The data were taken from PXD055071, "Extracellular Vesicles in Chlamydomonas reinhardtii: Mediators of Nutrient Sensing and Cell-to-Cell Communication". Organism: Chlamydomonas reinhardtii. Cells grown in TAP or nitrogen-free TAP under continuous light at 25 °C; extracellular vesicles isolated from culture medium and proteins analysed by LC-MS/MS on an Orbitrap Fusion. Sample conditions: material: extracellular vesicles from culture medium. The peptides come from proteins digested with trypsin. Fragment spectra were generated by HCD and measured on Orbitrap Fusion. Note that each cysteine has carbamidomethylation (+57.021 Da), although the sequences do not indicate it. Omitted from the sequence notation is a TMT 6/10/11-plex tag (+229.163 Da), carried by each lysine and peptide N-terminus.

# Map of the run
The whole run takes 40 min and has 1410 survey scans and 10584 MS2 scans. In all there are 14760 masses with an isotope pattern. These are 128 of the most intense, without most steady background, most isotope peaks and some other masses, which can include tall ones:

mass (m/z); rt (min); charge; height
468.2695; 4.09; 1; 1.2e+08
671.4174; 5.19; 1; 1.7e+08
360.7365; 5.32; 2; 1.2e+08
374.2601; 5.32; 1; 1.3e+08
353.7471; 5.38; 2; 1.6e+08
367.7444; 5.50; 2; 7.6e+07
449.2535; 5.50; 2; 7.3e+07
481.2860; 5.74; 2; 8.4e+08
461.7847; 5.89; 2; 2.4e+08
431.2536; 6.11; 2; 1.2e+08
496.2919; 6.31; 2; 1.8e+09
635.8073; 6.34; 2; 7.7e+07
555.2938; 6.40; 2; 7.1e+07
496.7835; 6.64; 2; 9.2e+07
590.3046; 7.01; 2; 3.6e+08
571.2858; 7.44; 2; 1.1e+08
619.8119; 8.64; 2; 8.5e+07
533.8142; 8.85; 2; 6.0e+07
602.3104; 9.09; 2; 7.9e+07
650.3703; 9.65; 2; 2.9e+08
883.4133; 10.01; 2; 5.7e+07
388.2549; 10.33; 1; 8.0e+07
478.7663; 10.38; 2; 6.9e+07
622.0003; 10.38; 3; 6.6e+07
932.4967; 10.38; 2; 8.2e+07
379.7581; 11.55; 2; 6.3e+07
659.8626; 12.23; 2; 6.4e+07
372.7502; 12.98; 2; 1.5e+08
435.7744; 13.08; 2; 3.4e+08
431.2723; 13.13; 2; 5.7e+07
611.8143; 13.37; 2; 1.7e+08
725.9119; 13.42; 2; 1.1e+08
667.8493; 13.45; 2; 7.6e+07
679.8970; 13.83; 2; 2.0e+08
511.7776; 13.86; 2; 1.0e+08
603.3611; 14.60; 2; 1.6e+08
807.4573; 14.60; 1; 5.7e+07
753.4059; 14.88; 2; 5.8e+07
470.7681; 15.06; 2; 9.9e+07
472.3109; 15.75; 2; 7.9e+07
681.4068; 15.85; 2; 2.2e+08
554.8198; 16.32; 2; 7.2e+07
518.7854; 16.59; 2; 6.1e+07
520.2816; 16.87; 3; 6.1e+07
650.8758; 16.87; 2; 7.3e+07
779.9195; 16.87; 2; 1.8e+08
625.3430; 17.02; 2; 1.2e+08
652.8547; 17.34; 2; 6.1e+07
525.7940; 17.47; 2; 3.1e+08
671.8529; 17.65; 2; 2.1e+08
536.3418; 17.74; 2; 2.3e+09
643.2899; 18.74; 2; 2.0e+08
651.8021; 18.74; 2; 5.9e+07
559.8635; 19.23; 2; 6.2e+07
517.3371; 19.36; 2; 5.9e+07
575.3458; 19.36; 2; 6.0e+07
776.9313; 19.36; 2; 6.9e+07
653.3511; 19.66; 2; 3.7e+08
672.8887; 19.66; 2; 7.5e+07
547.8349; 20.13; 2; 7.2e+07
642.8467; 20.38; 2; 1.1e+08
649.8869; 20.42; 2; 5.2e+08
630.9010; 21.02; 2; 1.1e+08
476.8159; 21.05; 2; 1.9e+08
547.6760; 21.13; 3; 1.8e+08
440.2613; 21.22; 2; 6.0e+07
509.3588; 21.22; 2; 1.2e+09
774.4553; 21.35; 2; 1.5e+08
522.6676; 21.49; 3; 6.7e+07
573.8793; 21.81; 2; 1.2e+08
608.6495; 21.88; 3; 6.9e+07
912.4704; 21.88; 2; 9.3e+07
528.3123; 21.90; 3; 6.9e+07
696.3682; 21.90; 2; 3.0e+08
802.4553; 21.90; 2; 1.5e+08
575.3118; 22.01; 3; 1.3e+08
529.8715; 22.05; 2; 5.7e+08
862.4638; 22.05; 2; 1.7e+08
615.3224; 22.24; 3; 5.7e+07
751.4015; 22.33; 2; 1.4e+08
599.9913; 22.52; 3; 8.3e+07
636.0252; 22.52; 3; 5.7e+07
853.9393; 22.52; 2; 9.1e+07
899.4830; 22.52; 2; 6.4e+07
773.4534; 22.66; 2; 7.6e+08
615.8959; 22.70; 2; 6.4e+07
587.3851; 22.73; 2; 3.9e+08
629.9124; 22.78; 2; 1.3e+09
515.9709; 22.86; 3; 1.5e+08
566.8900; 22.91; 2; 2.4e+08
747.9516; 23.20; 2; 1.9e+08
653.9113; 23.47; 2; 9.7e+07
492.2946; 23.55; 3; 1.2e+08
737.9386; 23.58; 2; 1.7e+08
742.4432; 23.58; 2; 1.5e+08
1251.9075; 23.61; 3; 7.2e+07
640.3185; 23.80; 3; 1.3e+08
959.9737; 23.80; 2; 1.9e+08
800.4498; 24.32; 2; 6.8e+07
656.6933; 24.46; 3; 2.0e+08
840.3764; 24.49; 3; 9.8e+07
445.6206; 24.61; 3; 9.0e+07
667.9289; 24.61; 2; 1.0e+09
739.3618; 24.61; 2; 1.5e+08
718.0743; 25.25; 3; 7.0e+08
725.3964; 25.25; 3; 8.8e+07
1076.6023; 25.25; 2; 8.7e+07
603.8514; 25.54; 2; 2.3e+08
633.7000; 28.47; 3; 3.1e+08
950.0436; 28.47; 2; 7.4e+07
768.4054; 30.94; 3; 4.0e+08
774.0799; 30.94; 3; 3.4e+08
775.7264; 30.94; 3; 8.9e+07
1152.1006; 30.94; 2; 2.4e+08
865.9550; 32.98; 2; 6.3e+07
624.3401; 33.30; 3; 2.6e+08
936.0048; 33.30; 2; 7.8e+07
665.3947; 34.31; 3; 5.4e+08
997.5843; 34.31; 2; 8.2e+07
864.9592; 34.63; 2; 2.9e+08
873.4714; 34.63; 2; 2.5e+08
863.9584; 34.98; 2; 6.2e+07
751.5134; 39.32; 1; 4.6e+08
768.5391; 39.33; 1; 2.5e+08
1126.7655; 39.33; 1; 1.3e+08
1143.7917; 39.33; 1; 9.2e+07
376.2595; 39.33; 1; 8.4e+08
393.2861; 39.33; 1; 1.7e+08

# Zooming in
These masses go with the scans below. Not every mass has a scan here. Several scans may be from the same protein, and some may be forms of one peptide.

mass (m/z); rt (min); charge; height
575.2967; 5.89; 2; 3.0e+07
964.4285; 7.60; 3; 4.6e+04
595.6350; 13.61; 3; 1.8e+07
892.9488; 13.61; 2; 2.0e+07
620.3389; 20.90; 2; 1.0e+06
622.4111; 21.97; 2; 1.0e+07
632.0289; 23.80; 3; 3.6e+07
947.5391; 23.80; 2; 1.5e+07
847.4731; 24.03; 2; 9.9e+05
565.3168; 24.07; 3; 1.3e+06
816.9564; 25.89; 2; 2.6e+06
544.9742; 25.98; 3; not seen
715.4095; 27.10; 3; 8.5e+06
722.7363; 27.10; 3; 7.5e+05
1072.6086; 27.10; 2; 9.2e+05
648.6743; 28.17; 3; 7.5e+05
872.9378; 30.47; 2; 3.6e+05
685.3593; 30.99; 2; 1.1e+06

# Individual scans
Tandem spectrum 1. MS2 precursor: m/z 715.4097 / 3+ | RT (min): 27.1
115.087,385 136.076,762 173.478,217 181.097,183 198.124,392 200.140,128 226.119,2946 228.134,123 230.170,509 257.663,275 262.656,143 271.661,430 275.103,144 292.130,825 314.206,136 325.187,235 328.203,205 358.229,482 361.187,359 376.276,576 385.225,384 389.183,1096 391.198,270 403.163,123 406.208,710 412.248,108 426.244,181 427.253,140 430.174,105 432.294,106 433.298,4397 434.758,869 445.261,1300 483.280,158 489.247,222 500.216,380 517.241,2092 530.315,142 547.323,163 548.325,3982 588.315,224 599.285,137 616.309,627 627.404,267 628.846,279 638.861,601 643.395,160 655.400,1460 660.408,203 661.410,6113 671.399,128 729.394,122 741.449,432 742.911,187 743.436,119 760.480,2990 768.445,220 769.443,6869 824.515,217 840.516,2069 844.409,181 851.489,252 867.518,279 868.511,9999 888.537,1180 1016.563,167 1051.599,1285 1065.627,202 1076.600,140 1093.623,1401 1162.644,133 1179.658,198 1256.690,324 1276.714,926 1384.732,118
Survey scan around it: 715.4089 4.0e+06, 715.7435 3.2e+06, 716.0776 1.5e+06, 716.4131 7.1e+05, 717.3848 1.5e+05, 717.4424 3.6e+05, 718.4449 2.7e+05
Top hit: QSPINVPQYQVLDGK
Estimated probability: 0.99
Protein: Carbonic anhydrase 1 (CAH1, P20507)
Ions assigned:
136.076 imm(Y)
198.124 int PQ-CO
200.140 int IN-CO
226.119 int PQ
228.134 int IN
230.170 intact tag
292.130 int QY
325.187 int PIN
358.229 b1+
376.276 y1+
389.183 int PQY
391.198 int YQV
427.253 b2-H2O+
433.298 y2+
445.261 b2+
517.241 int PQYQ
530.315 y3-H2O+
548.325 y3+
616.309 int PQYQV
627.404 a4+
638.861 y9++
643.395 y4-H2O+
655.400 b4+
661.410 y4+
729.394 int PQYQVL
741.449 a5+
760.480 y5+
769.443 b5+
840.516 a6+
851.489 b6-NH3+
868.511 b6+
888.537 y6+
1051.599 y7+
1065.627 a8+
1076.600 b8-NH3+
1093.623 b8+
1179.658 y8+
1256.690 b9+
1276.714 y9+

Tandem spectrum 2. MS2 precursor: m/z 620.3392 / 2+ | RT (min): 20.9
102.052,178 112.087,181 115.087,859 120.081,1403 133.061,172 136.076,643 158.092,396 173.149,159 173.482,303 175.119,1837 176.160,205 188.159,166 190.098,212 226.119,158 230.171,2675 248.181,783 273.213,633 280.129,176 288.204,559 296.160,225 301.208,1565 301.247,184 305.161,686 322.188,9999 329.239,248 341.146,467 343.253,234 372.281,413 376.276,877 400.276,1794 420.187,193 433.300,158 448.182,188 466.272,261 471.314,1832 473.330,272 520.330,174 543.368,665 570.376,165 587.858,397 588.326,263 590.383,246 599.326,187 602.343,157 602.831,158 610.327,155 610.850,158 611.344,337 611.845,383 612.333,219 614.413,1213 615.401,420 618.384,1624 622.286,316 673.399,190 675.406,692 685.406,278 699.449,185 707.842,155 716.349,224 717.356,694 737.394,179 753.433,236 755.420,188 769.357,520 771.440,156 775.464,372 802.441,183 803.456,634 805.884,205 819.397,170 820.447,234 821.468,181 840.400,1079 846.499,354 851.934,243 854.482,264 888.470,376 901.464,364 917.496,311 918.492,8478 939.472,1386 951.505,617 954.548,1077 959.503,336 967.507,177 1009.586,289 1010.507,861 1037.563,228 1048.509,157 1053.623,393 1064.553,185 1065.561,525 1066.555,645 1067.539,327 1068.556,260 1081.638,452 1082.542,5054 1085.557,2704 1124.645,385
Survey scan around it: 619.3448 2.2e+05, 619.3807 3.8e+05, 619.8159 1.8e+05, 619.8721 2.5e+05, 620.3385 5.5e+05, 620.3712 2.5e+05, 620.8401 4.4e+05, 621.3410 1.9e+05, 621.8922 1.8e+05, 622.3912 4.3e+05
Top hit: AVAFGQN(+0.98)FR
Estimated probability: 0.99
Protein: Carbonic anhydrase 1 (CAH1, P20507)
Ions assigned:
112.087 imm(R-NH3)
120.081 imm(F)
158.092 y1-NH3+
175.119 y1+
230.171 intact tag
273.213 a1+
301.208 b1+
305.161 y2-NH3+
322.188 y2+
372.281 a2+
400.276 b2+
420.187 y3-NH3+
448.182 int FGQN(+0.98)
471.314 b3+
590.383 a4+
618.384 b4+
675.406 b5+
769.357 y6+
775.464 a6+
803.456 b6+
840.400 y7+
901.464 b7-NH3+
918.492 b7+
939.472 y8+
1037.563 a8+
1065.561 b8+
1066.555 b8+ 13C

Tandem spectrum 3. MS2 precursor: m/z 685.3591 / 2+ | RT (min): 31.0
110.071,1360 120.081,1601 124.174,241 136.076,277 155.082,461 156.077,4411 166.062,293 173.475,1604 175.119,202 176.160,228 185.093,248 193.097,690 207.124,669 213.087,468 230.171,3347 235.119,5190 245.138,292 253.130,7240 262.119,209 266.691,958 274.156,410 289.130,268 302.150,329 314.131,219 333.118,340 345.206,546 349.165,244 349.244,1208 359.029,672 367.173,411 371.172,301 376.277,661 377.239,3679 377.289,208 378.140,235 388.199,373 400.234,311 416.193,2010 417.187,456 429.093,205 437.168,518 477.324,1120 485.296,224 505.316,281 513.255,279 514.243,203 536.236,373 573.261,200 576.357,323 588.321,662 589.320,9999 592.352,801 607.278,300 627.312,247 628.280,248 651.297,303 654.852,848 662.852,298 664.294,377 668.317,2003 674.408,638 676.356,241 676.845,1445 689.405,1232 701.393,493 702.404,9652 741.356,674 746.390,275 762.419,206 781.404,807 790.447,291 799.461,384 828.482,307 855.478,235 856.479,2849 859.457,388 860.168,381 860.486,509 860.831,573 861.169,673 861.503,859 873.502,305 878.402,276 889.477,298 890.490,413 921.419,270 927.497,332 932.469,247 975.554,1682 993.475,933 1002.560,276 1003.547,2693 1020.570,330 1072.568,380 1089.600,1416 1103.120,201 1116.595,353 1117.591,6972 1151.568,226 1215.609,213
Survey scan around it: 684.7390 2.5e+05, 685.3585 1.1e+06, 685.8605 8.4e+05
Top hit: FPDIPGFNPH
Estimated probability: 0.99
Protein: Methanethiol oxidase (CHLRE_13g585000v5, A0A2K3D0M7)
Ions assigned:
110.071 imm(H)
120.081 imm(F)
155.082 int PG
156.077 y1+
185.093 int PD-CO
213.087 int PD
230.171 intact tag
235.119 y2-H2O+
253.130 y2+
262.119 int FN
302.150 int PGF
349.165 y3-H2O+
349.244 a1+
367.173 y3+
377.239 b1+
416.193 int PGFN
514.243 y4+
589.320 b3+
627.312 int PDIPGF
668.317 y6+
674.408 a4+
676.356 parent-H2O++
676.845 parent-NH3++
702.404 b4+
781.404 y7+
799.461 b5+
828.482 a6+
856.479 b6+
975.554 a7+
993.475 y9+
1003.547 b7+
1089.600 a8+
1117.591 b8+

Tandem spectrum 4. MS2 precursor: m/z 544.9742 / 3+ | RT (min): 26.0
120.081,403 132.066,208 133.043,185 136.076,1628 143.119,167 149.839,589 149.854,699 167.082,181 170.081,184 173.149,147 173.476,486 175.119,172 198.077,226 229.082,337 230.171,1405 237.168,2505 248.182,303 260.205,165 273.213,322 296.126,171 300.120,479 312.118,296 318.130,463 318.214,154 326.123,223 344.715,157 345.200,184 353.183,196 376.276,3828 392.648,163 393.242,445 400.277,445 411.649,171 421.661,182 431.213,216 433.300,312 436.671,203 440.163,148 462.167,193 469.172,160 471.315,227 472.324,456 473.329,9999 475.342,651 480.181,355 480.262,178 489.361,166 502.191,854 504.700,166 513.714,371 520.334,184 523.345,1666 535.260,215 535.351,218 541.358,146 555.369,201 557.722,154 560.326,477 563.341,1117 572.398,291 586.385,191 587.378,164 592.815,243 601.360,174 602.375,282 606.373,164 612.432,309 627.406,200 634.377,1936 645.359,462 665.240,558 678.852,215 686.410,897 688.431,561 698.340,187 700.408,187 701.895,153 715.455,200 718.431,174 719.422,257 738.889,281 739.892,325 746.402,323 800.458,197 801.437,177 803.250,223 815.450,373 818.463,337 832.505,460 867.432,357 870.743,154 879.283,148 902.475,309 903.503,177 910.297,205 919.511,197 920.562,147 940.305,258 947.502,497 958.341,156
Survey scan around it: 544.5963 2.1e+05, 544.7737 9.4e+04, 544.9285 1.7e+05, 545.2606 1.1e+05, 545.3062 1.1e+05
Top hit: AVYAPSEYFK
Estimated probability: 0.99
Protein: Uncharacterized protein (CHLRE_03g157700v5, A8J7H8)
Ions assigned:
120.081 imm(F)
136.076 imm(Y)
230.171 intact tag
273.213 a1+
376.276 y1+
400.277 b2+
523.345 y2+
563.341 b3+
634.377 b4+
686.410 y3+
800.458 b6-H2O+
815.450 y4+
818.463 b6+
902.475 y5+
919.511 a7+
947.502 b7+

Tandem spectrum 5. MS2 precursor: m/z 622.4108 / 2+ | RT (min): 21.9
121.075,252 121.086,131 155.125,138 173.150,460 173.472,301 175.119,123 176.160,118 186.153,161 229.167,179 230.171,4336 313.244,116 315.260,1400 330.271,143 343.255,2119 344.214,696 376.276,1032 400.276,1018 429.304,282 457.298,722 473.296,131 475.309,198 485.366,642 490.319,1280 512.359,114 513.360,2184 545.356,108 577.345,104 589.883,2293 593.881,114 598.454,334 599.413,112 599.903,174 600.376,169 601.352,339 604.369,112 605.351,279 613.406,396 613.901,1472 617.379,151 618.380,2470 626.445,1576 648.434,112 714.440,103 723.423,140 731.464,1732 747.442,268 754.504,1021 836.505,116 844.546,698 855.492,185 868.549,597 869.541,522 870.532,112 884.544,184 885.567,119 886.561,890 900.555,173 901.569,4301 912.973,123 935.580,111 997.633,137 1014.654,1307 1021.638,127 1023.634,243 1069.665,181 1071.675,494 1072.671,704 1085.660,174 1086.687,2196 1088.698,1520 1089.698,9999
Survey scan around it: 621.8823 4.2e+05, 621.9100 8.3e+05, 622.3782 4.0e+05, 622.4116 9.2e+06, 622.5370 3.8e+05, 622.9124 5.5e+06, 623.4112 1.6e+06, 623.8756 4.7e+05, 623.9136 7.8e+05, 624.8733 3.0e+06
Top hit: IGLIQNK
Estimated probability: 0.99
Protein: Beta-ureidopropionase (CHLRE_01g022650v5, A8HPY4)
Ions assigned:
230.171 intact tag
315.260 a1+
343.255 b1+
376.276 y1+
400.276 b2+
473.296 y2-NH3+
485.366 a3+
490.319 y2+
513.360 b3+
598.454 a4+
601.352 y3-NH3+
613.406 parent-H2O++
613.901 parent-NH3++
618.380 y3+
626.445 b4+
714.440 y4-NH3+
731.464 y4+
754.504 b5+
844.546 y5+
868.549 b6+
884.544 y6-NH3+
901.569 y6+

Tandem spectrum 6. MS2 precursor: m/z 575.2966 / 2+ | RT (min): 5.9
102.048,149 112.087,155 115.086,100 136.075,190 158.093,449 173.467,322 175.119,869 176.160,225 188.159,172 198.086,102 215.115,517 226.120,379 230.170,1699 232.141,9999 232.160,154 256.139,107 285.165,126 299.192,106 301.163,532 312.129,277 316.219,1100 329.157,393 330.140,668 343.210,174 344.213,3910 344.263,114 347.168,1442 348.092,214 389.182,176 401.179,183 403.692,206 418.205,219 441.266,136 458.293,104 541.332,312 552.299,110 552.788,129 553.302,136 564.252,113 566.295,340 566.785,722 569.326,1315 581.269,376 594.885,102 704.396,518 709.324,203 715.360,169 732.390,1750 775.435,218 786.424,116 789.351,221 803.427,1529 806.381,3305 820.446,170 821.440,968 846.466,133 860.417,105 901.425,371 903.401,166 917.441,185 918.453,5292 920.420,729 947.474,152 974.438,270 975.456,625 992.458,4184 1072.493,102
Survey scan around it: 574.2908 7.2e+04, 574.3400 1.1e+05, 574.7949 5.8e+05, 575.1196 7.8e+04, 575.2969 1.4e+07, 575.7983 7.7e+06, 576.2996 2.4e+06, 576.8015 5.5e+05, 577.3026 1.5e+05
Top hit: NPQYAN(+0.98)GR
Estimated probability: 0.99
Protein: Carbonic anhydrase 1 (CAH1, P20507)
Ions assigned:
112.087 imm(R-NH3)
136.075 imm(Y)
158.093 y1-NH3+
175.119 y1+
215.115 y2-NH3+
226.120 int PQ
230.170 intact tag
232.141 y2+
316.219 a1+
329.157 y3-H2O+
330.140 y3-NH3+
344.213 b1+
347.168 y3+
389.182 int PQY
401.179 y4-NH3+
403.692 y7++
418.205 y4+
441.266 b2+
541.332 a3+
552.299 b3-NH3+
566.295 parent-H2O++
566.785 parent-NH3++
569.326 b3+
581.269 y5+
704.396 a4+
709.324 y6+
715.360 b4-NH3+
732.390 b4+
775.435 a5+
789.351 y7-NH3+
803.427 b5+
806.381 y7+
901.425 b6-NH3+
918.453 b6+

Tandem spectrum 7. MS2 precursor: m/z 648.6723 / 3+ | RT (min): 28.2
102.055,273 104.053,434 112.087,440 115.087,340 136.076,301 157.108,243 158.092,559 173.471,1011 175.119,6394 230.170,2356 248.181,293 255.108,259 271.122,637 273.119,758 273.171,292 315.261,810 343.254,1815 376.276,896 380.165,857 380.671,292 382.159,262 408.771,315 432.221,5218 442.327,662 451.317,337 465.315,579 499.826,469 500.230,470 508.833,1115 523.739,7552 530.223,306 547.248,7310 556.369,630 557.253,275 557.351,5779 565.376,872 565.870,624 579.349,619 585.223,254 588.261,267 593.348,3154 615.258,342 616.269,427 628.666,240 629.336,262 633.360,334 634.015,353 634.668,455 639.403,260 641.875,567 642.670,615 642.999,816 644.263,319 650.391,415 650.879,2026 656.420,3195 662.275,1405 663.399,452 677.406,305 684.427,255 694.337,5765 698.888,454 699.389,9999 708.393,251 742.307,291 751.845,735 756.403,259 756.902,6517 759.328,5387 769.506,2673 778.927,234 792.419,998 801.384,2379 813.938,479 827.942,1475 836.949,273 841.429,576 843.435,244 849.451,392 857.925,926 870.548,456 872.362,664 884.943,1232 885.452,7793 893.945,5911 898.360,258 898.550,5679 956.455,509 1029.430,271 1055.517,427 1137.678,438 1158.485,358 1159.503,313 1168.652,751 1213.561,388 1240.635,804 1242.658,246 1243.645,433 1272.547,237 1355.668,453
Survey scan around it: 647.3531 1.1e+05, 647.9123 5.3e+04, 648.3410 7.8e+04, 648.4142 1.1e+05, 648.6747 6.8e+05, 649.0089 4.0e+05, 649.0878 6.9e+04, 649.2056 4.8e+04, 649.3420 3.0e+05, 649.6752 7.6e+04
Top hit: IVDVLEMRPN(+0.98)DAADR
Estimated probability: 0.99
Protein: Carbonic anhydrase 1 (CAH1, P20507)
Ions assigned:
102.055 imm(E)
104.053 imm(M)
112.087 imm(R-NH3)
157.108 y1-H2O+
158.092 y1-NH3+
175.119 y1+
230.170 intact tag
273.119 y2-NH3+
315.261 a1+
343.254 b1+
380.165 y7++
432.221 y4+
442.327 b2+
500.230 int MRPN(+0.98)
523.739 y9++
530.223 y5-NH3+
547.248 y5+
557.351 b3+
588.261 y10++
593.348 b8++
633.360 b9-NH3++
641.875 b9++
642.670 parent-H2O+++
642.999 parent-NH3+++
644.263 y6-H2O+
656.420 b4+
662.275 y6+
694.337 y12++
699.389 b10++
742.307 y7-NH3+
751.845 y13++
756.902 b11++
759.328 y7+
769.506 b5+
792.419 b12++
801.384 y14++
827.942 b13++
870.548 a6+
885.452 b14++
898.550 b6+
1158.485 y10-NH3+
1168.652 b8-NH3+

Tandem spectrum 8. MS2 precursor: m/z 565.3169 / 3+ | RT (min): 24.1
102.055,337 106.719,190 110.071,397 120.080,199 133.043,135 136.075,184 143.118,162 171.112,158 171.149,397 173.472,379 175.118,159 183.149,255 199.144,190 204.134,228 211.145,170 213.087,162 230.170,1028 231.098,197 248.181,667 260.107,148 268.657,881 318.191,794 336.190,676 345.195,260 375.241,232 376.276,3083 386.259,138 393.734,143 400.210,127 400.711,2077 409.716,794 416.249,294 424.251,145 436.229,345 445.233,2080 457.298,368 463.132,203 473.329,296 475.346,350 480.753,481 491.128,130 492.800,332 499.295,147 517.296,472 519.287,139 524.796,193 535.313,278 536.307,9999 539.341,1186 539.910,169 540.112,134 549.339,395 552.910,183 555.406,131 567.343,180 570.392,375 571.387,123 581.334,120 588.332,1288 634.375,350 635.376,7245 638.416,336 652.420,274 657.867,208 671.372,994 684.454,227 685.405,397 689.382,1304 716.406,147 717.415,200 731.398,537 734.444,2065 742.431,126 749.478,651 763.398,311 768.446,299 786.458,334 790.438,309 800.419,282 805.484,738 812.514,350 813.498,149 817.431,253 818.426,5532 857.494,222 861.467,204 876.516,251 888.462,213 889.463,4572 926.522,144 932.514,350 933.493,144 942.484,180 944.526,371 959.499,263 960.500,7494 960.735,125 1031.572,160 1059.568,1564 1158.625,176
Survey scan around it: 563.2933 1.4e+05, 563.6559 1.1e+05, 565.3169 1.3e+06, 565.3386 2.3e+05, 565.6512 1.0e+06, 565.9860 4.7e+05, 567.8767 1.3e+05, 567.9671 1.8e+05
Top hit: WTATEAAVVCK
Estimated probability: 0.99
Protein: SRCR domain-containing protein (CHLRE_02g099350v5, A0A2K3E279)
Ions assigned:
102.055 imm(E)
133.043 imm(C(cam))
143.118 int AV-CO
171.112 int AV
171.149 int VV-CO
199.144 int VV
213.087 int TE-H2O
230.170 intact tag
231.098 int TE
260.107 int VC
268.657 y2++
318.191 y3++
376.276 y1+
416.249 b1+
517.296 b2+
536.307 y2+
588.332 b3+
635.376 y3+
671.372 b4-H2O+
689.382 b4+
717.415 y4-NH3+
734.444 y4+
800.419 b5-H2O+
805.484 y5+
818.426 b5+
861.467 a6+
876.516 y6+
889.463 b6+
942.484 b7-H2O+
960.500 b7+
1031.572 a8+
1059.568 b8+

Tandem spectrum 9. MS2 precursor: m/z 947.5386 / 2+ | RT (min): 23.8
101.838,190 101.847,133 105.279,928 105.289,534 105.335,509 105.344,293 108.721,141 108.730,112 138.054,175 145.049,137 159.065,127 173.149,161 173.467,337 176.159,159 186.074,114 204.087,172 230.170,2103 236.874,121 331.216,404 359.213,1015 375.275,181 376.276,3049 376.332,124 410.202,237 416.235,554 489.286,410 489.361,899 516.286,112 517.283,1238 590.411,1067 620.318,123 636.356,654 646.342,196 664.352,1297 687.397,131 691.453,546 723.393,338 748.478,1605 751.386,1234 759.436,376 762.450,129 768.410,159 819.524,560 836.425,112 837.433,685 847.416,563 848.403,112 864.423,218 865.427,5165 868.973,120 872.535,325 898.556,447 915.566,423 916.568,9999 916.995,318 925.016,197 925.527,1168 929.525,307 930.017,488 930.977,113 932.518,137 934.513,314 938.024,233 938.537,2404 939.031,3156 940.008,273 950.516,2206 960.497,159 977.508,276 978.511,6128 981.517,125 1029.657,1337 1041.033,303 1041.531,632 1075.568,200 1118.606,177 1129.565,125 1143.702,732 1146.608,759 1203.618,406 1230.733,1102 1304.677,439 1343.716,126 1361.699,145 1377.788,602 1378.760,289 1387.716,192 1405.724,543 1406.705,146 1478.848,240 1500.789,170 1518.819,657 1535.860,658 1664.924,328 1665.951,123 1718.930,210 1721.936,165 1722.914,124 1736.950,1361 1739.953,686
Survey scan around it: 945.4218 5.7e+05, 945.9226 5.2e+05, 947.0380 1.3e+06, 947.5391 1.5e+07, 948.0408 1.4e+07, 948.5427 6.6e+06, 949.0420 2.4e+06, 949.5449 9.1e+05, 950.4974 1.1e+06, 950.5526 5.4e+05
Top hit: EGTFSNLPAGTTIK
Estimated probability: 0.99
Protein: Carbonic anhydrase 1 (CAH1, P20507)
Ions assigned:
230.170 intact tag
331.216 a1+
359.213 b1+
376.276 y1+
416.235 b2+
489.286 a3+
489.361 y2+
517.283 b3+
590.411 y3+
636.356 a4+
646.342 b4-H2O+
664.352 b4+
691.453 y4+
723.393 a5+
748.478 y5+
751.386 b5+
759.436 y13-H2O++
819.524 y6+
837.433 a6+
847.416 b6-H2O+
848.403 b6-NH3+
865.427 b6+
898.556 y7-H2O+
916.568 y7+
938.537 parent-H2O++
939.031 parent-NH3++
950.516 a7+
960.497 b7-H2O+
978.511 b7+
1029.657 y8+
1075.568 b8+
1118.606 a9+
1129.565 b9-NH3+
1143.702 y9+
1146.608 b9+
1203.618 b10+
1230.733 y10+
1304.677 b11+
1377.788 y11+
1387.716 b12-H2O+
1405.724 b12+
1478.848 y12+
1500.789 b13-H2O+
1518.819 b13+
1535.860 y13+

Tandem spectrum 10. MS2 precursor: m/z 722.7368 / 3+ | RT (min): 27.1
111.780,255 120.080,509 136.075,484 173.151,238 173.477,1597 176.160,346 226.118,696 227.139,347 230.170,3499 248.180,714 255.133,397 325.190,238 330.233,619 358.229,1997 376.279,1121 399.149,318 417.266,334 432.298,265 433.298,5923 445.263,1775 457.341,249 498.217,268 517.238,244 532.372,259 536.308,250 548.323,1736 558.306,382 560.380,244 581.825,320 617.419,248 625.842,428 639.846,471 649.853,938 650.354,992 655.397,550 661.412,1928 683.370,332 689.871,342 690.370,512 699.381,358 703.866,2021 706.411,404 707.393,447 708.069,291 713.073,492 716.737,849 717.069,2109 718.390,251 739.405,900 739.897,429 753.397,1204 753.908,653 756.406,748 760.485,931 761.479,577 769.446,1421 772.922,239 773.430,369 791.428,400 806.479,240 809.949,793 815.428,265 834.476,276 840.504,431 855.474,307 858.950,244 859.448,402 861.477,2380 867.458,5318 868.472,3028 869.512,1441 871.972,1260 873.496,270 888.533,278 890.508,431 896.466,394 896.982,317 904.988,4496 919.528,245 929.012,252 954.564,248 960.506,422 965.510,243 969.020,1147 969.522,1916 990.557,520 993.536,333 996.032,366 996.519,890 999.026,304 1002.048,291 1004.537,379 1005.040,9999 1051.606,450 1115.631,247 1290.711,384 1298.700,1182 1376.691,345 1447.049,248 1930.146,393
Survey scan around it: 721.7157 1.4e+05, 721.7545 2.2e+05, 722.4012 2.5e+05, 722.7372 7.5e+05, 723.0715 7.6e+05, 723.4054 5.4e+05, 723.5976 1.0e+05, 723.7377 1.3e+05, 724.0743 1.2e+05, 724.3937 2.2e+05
Top hit: unassigned

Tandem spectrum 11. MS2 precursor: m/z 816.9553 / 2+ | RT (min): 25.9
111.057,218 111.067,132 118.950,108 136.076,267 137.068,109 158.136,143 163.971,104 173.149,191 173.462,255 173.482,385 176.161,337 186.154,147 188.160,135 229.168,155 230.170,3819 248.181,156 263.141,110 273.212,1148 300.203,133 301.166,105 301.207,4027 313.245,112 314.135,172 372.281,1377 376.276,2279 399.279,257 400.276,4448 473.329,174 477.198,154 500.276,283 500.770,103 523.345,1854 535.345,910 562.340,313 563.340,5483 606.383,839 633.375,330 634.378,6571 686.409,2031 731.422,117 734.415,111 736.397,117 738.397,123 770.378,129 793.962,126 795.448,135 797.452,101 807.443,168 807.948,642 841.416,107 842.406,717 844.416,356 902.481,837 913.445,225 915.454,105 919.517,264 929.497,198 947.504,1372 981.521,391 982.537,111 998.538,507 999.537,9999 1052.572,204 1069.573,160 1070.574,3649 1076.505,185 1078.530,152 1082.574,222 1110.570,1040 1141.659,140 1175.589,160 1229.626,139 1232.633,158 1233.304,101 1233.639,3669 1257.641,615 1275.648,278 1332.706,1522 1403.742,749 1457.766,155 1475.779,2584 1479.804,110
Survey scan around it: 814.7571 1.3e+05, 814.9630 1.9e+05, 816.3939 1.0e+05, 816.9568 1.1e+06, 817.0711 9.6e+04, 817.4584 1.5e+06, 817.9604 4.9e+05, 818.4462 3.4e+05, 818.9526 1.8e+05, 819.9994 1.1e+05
The same neutral mass as scan 4, in a different charge state and at about the same time. Recurring here: that scan's b2+, b3+, b4+, b7+, y1+, y2+, y3+ and y5+.
Top hit: AVYAPSEYFK
Estimated probability: 0.99
Protein: Uncharacterized protein (CHLRE_03g157700v5, A8J7H8)
Ions assigned:
136.076 imm(Y)
230.170 intact tag
263.141 int VY
273.212 a1+
301.207 b1+
314.135 int PSE
372.281 a2+
376.276 y1+
400.276 b2+
477.198 int PSEY
500.276 y6++
523.345 y2+
535.345 a3+
563.340 b3+
606.383 a4+
634.378 b4+
686.409 y3+
807.948 parent-H2O++
902.481 y5+
929.497 b7-H2O+
947.504 b7+
981.521 y6-H2O+
999.537 y6+
1052.572 y7-H2O+
1070.574 y7+
1082.574 a8+
1110.570 b8+
1233.639 y8+
1257.641 b9+
1332.706 y9+

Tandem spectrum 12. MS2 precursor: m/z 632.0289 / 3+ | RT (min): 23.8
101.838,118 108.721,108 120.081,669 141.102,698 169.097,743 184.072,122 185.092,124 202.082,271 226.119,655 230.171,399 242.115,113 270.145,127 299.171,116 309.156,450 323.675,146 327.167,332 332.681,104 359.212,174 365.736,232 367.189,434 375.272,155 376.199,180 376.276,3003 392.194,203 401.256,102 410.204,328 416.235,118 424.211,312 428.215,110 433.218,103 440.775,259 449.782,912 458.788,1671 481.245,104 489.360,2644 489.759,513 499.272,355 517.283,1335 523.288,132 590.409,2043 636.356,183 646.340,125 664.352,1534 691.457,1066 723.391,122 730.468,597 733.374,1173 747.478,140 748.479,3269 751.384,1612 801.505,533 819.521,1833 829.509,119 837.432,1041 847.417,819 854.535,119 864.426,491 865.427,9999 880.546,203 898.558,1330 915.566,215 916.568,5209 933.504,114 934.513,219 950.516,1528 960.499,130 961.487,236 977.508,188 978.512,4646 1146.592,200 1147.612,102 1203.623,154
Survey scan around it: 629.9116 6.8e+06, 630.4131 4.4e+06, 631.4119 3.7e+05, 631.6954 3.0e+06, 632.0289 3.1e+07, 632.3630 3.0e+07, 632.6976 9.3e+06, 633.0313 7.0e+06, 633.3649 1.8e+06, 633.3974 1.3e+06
Same neutral mass as scan 9, in a different charge state and at about the same time. Shared peaks include that scan's b10+, y1+, y2+, y3+, y4+, y5+, y6+ and y7+.
Top hit: EGTFSNLPAGTTIK
Estimated probability: 0.99
Protein: Carbonic anhydrase 1 (CAH1, P20507)
Ions assigned:
120.081 imm(F)
141.102 int PA-CO
169.097 int PA
184.072 int SN-H2O
202.082 int SN
226.119 int PAG
230.171 intact tag
327.167 int PAGT
359.212 b1+
365.736 y5-H2O++
376.276 y1+
401.256 y6-H2O++
416.235 b2+
428.215 int PAGTT
449.782 y7-H2O++
458.788 y7++
489.360 y2+
499.272 b3-H2O+
517.283 b3+
590.409 y3+
636.356 a4+
646.340 b4-H2O+
664.352 b4+
691.457 y4+
723.391 a5+
730.468 y5-H2O+
733.374 b5-H2O+
748.479 y5+
751.384 b5+
801.505 y6-H2O+
819.521 y6+
837.432 a6+
847.417 b6-H2O+
865.427 b6+
898.558 y7-H2O+
916.568 y7+
950.516 a7+
960.499 b7-H2O+
961.487 b7-NH3+
978.512 b7+
1146.592 b9+
1203.623 b10+

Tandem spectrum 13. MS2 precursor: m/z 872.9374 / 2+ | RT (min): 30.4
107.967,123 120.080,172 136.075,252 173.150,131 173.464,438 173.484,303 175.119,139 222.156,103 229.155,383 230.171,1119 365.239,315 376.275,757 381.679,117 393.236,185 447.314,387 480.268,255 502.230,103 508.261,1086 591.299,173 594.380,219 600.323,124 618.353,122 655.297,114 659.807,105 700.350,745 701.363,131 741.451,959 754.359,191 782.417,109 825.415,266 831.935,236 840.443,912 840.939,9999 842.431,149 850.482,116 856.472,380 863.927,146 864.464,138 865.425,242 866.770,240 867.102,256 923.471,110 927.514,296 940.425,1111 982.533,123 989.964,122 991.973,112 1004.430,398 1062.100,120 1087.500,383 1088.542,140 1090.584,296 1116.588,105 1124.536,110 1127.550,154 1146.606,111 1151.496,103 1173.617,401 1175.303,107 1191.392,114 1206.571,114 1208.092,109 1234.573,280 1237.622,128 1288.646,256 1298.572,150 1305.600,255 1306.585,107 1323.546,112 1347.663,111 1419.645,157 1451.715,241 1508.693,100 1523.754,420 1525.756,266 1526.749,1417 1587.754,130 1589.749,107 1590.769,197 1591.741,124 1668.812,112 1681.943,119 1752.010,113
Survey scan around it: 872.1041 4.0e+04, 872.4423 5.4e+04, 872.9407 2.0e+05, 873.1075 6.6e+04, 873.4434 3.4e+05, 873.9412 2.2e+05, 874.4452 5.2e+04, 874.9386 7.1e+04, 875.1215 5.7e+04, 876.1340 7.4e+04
Top hit: YDM(+15.99)YADFFAK
Estimated probability: 0.99
Protein: Beta-ureidopropionase (CHLRE_01g022650v5, A8HPY4)
Ions assigned:
120.080 imm(F)
136.075 imm(Y)
230.171 intact tag
365.239 a1+
376.275 y1+
393.236 b1+
447.314 y2+
480.268 a2+
508.261 b2+
591.299 b3-CH4SO+
594.380 y3+
655.297 b3+
741.451 y4+
754.359 b4-CH4SO+
840.939 parent-CH4SO++
856.472 y5+
863.927 parent-H2O++
927.514 y6+
940.425 b6-CH4SO+
1004.430 b6+
1087.500 b7-CH4SO+
1090.584 y7+
1151.496 b7+
1173.617 y8-CH4SO+
1237.622 y8+
1288.646 y9-CH4SO+
1298.572 b8+
1305.600 b9-CH4SO+

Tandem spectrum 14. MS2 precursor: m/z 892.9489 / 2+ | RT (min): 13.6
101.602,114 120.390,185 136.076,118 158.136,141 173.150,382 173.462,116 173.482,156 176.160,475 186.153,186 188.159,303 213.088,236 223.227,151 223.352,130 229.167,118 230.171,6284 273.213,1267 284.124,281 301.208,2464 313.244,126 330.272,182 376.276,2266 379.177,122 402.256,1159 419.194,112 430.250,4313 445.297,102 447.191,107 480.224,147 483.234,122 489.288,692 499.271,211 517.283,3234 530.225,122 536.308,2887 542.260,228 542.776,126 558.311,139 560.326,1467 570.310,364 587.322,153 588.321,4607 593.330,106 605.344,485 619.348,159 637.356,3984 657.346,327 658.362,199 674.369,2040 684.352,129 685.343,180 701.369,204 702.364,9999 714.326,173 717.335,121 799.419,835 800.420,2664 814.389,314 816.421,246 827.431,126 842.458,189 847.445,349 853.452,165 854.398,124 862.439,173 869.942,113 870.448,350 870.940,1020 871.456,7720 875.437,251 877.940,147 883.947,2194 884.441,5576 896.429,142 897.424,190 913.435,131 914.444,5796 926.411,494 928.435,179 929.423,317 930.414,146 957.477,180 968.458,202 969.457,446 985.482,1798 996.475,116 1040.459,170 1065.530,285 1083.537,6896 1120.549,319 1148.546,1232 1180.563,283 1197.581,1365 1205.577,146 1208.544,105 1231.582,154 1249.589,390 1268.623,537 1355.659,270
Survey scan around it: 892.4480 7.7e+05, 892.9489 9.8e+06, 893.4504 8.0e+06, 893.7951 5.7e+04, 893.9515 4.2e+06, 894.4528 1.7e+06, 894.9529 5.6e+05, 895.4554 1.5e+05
Top hit: AESANPDAYTCK
Estimated probability: 0.99
Protein: Carbonic anhydrase 1 (CAH1, P20507)
Ions assigned:
136.076 imm(Y)
213.088 int PD
230.171 intact tag
273.213 a1+
284.124 int PDA
301.208 b1+
376.276 y1+
402.256 a2+
430.250 b2+
447.191 int PDAY
489.288 a3+
499.271 b3-H2O+
517.283 b3+
536.308 y2+
560.326 a4+
570.310 b4-H2O+
588.321 b4+
619.348 y3-H2O+
637.356 y3+
674.369 a5+
684.352 b5-H2O+
685.343 b5-NH3+
702.364 b5+
799.419 b6+
800.420 y4+
853.452 y5-H2O+
871.456 y5+
883.947 parent-H2O++
884.441 parent-NH3++
896.429 b7-H2O+
897.424 b7-NH3+
914.444 b7+
968.458 b8-NH3+
969.457 y6-NH3+
985.482 b8+
1065.530 y7-H2O+
1083.537 y7+
1120.549 a9+
1148.546 b9+
1180.563 y8-NH3+
1197.581 y8+
1231.582 b10-H2O+
1249.589 b10+
1268.623 y9+
1355.659 y10+

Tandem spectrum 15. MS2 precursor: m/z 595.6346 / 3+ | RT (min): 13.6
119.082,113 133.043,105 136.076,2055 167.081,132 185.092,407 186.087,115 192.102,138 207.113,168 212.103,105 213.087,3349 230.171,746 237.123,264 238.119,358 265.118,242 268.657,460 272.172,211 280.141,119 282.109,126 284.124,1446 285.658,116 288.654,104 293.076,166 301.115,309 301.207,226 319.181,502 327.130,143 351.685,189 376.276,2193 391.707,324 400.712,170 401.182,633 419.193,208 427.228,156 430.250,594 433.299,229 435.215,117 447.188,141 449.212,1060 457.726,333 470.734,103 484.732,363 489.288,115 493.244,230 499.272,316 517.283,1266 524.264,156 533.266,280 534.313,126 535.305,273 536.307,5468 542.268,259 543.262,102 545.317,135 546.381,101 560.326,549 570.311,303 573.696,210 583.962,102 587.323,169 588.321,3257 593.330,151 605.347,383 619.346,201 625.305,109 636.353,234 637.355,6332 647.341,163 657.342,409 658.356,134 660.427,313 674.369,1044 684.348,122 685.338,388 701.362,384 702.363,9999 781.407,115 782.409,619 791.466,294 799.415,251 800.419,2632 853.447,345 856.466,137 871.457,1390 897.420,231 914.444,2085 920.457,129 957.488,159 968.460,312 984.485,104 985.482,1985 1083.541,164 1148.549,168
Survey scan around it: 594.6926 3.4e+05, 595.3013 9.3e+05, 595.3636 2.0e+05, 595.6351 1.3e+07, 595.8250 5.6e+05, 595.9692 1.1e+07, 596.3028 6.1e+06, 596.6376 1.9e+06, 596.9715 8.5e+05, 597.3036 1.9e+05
Same neutral mass as scan 14, in a different charge state and at about the same time. Recurring here: that scan's b8+, b9+, y1+, y2+, y3+, y4+, y5+ and y7+.
Top hit: AESANPDAYTCK
Estimated probability: 0.99
Protein: Carbonic anhydrase 1 (CAH1, P20507)
Ions assigned:
133.043 imm(C(cam))
136.076 imm(Y)
185.092 int PD-CO
186.087 int AN
212.103 int NP
213.087 int PD
230.171 intact tag
237.123 int YT-CO
265.118 int YT
268.657 y2++
284.124 int PDA
301.207 b1+
319.181 y3++
327.130 int NPD
376.276 y1+
391.707 y4-H2O++
400.712 y4++
427.228 y5-H2O++
430.250 b2+
447.188 int PDAY
489.288 a3+
499.272 b3-H2O+
517.283 b3+
533.266 y7-H2O++
536.307 y2+
542.268 y7++
560.326 a4+
570.311 b4-H2O+
588.321 b4+
619.346 y3-H2O+
637.355 y3+
674.369 a5+
684.348 b5-H2O+
685.338 b5-NH3+
702.363 b5+
781.407 b6-H2O+
782.409 y4-H2O+
799.415 b6+
800.419 y4+
853.447 y5-H2O+
871.457 y5+
897.420 b7-NH3+
914.444 b7+
957.488 a8+
968.460 b8-NH3+
985.482 b8+
1083.541 y7+
1148.549 b9+

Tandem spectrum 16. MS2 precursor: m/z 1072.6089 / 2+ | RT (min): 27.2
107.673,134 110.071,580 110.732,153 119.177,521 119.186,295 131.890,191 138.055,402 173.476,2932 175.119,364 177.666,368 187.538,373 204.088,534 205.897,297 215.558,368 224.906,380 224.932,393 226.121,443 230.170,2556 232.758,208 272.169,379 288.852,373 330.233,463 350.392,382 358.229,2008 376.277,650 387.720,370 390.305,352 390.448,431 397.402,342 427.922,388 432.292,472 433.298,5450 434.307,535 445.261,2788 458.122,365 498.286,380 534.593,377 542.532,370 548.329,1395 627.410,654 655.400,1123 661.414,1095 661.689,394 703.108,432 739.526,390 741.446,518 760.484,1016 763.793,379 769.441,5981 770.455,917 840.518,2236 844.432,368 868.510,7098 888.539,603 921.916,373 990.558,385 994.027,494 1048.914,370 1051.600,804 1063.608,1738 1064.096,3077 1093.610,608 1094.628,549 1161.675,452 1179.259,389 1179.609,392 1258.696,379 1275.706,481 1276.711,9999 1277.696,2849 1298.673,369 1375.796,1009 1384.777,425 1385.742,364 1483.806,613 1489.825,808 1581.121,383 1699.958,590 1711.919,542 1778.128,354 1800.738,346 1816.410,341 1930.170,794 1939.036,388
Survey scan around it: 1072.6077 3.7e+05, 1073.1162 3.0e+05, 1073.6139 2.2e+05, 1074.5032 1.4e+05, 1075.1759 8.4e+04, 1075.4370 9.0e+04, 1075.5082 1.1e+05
The same neutral mass as scan 1, at another charge and at about the same time. The peaks in common include that scan's y1+, y2+, y3+, y4+, y5+, y6+, y7+ and y9+.
Top hit: QSPINVPQYQVLDGK
Estimated probability: 0.99
Protein: Carbonic anhydrase 1 (CAH1, P20507)
Ions assigned:
226.121 int PQ
230.170 intact tag
330.233 a1+
358.229 b1+
376.277 y1+
433.298 y2+
445.261 b2+
548.329 y3+
655.400 b4+
661.414 y4+
741.446 a5+
760.484 y5+
769.441 b5+
840.518 a6+
868.510 b6+
888.539 y6+
1051.600 y7+
1063.608 parent-H2O++
1064.096 parent-NH3++
1093.610 b8+
1258.696 y9-H2O+
1276.711 y9+
1375.796 y10+
1483.806 b11+
1489.825 y11+
1699.958 y13+
1711.919 b13+

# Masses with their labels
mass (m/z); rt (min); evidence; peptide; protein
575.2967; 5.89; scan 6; NPQYAN(+0.98)GR; CAH1
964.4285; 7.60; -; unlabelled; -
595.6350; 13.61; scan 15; AESANPDAYTCK; CAH1
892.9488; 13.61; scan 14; AESANPDAYTCK; CAH1
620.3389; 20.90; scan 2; AVAFGQN(+0.98)FR; CAH1
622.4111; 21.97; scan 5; IGLIQNK; Beta-ureidopropionase (A8HPY4)
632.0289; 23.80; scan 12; EGTFSNLPAGTTIK; CAH1
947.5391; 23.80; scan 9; EGTFSNLPAGTTIK; CAH1
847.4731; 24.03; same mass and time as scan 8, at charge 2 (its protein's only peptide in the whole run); WTATEAAVVCK; SRCR domain-containing protein (A0A2K3E279) (rests on one peptide)
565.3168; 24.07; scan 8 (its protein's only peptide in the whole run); WTATEAAVVCK; SRCR domain-containing protein (A0A2K3E279) (rests on one peptide)
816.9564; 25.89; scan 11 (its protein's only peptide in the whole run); AVYAPSEYFK; Uncharacterized protein (A8J7H8) (rests on one peptide)
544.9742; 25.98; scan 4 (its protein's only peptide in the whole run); AVYAPSEYFK; Uncharacterized protein (A8J7H8) (rests on one peptide)
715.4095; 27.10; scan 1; QSPINVPQYQVLDGK; CAH1
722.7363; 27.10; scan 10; unlabelled; -
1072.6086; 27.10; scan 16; QSPINVPQYQVLDGK; CAH1
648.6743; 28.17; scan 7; IVDVLEMRPN(+0.98)DAADR; CAH1
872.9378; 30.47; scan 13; YDM(+15.99)YADFFAK; Beta-ureidopropionase (A8HPY4)
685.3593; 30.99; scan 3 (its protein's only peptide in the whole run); FPDIPGFNPH; Methanethiol oxidase (A0A2K3D0M7) (rests on one peptide)

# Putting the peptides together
- Scans 1, 2, 6, 7, 9, 12, 14, 15 and 16: 6 peptides of Carbonic anhydrase 1 (CAH1, P20507). These scans cover residues 67-81, 140-154, 228-241 and 341-369 of its 377 residues.
- Scans 5 and 13: 2 peptides of Beta-ureidopropionase (CHLRE_01g022650v5, A8HPY4). These scans cover residues 81-87 and 368-377 of its 393 residues.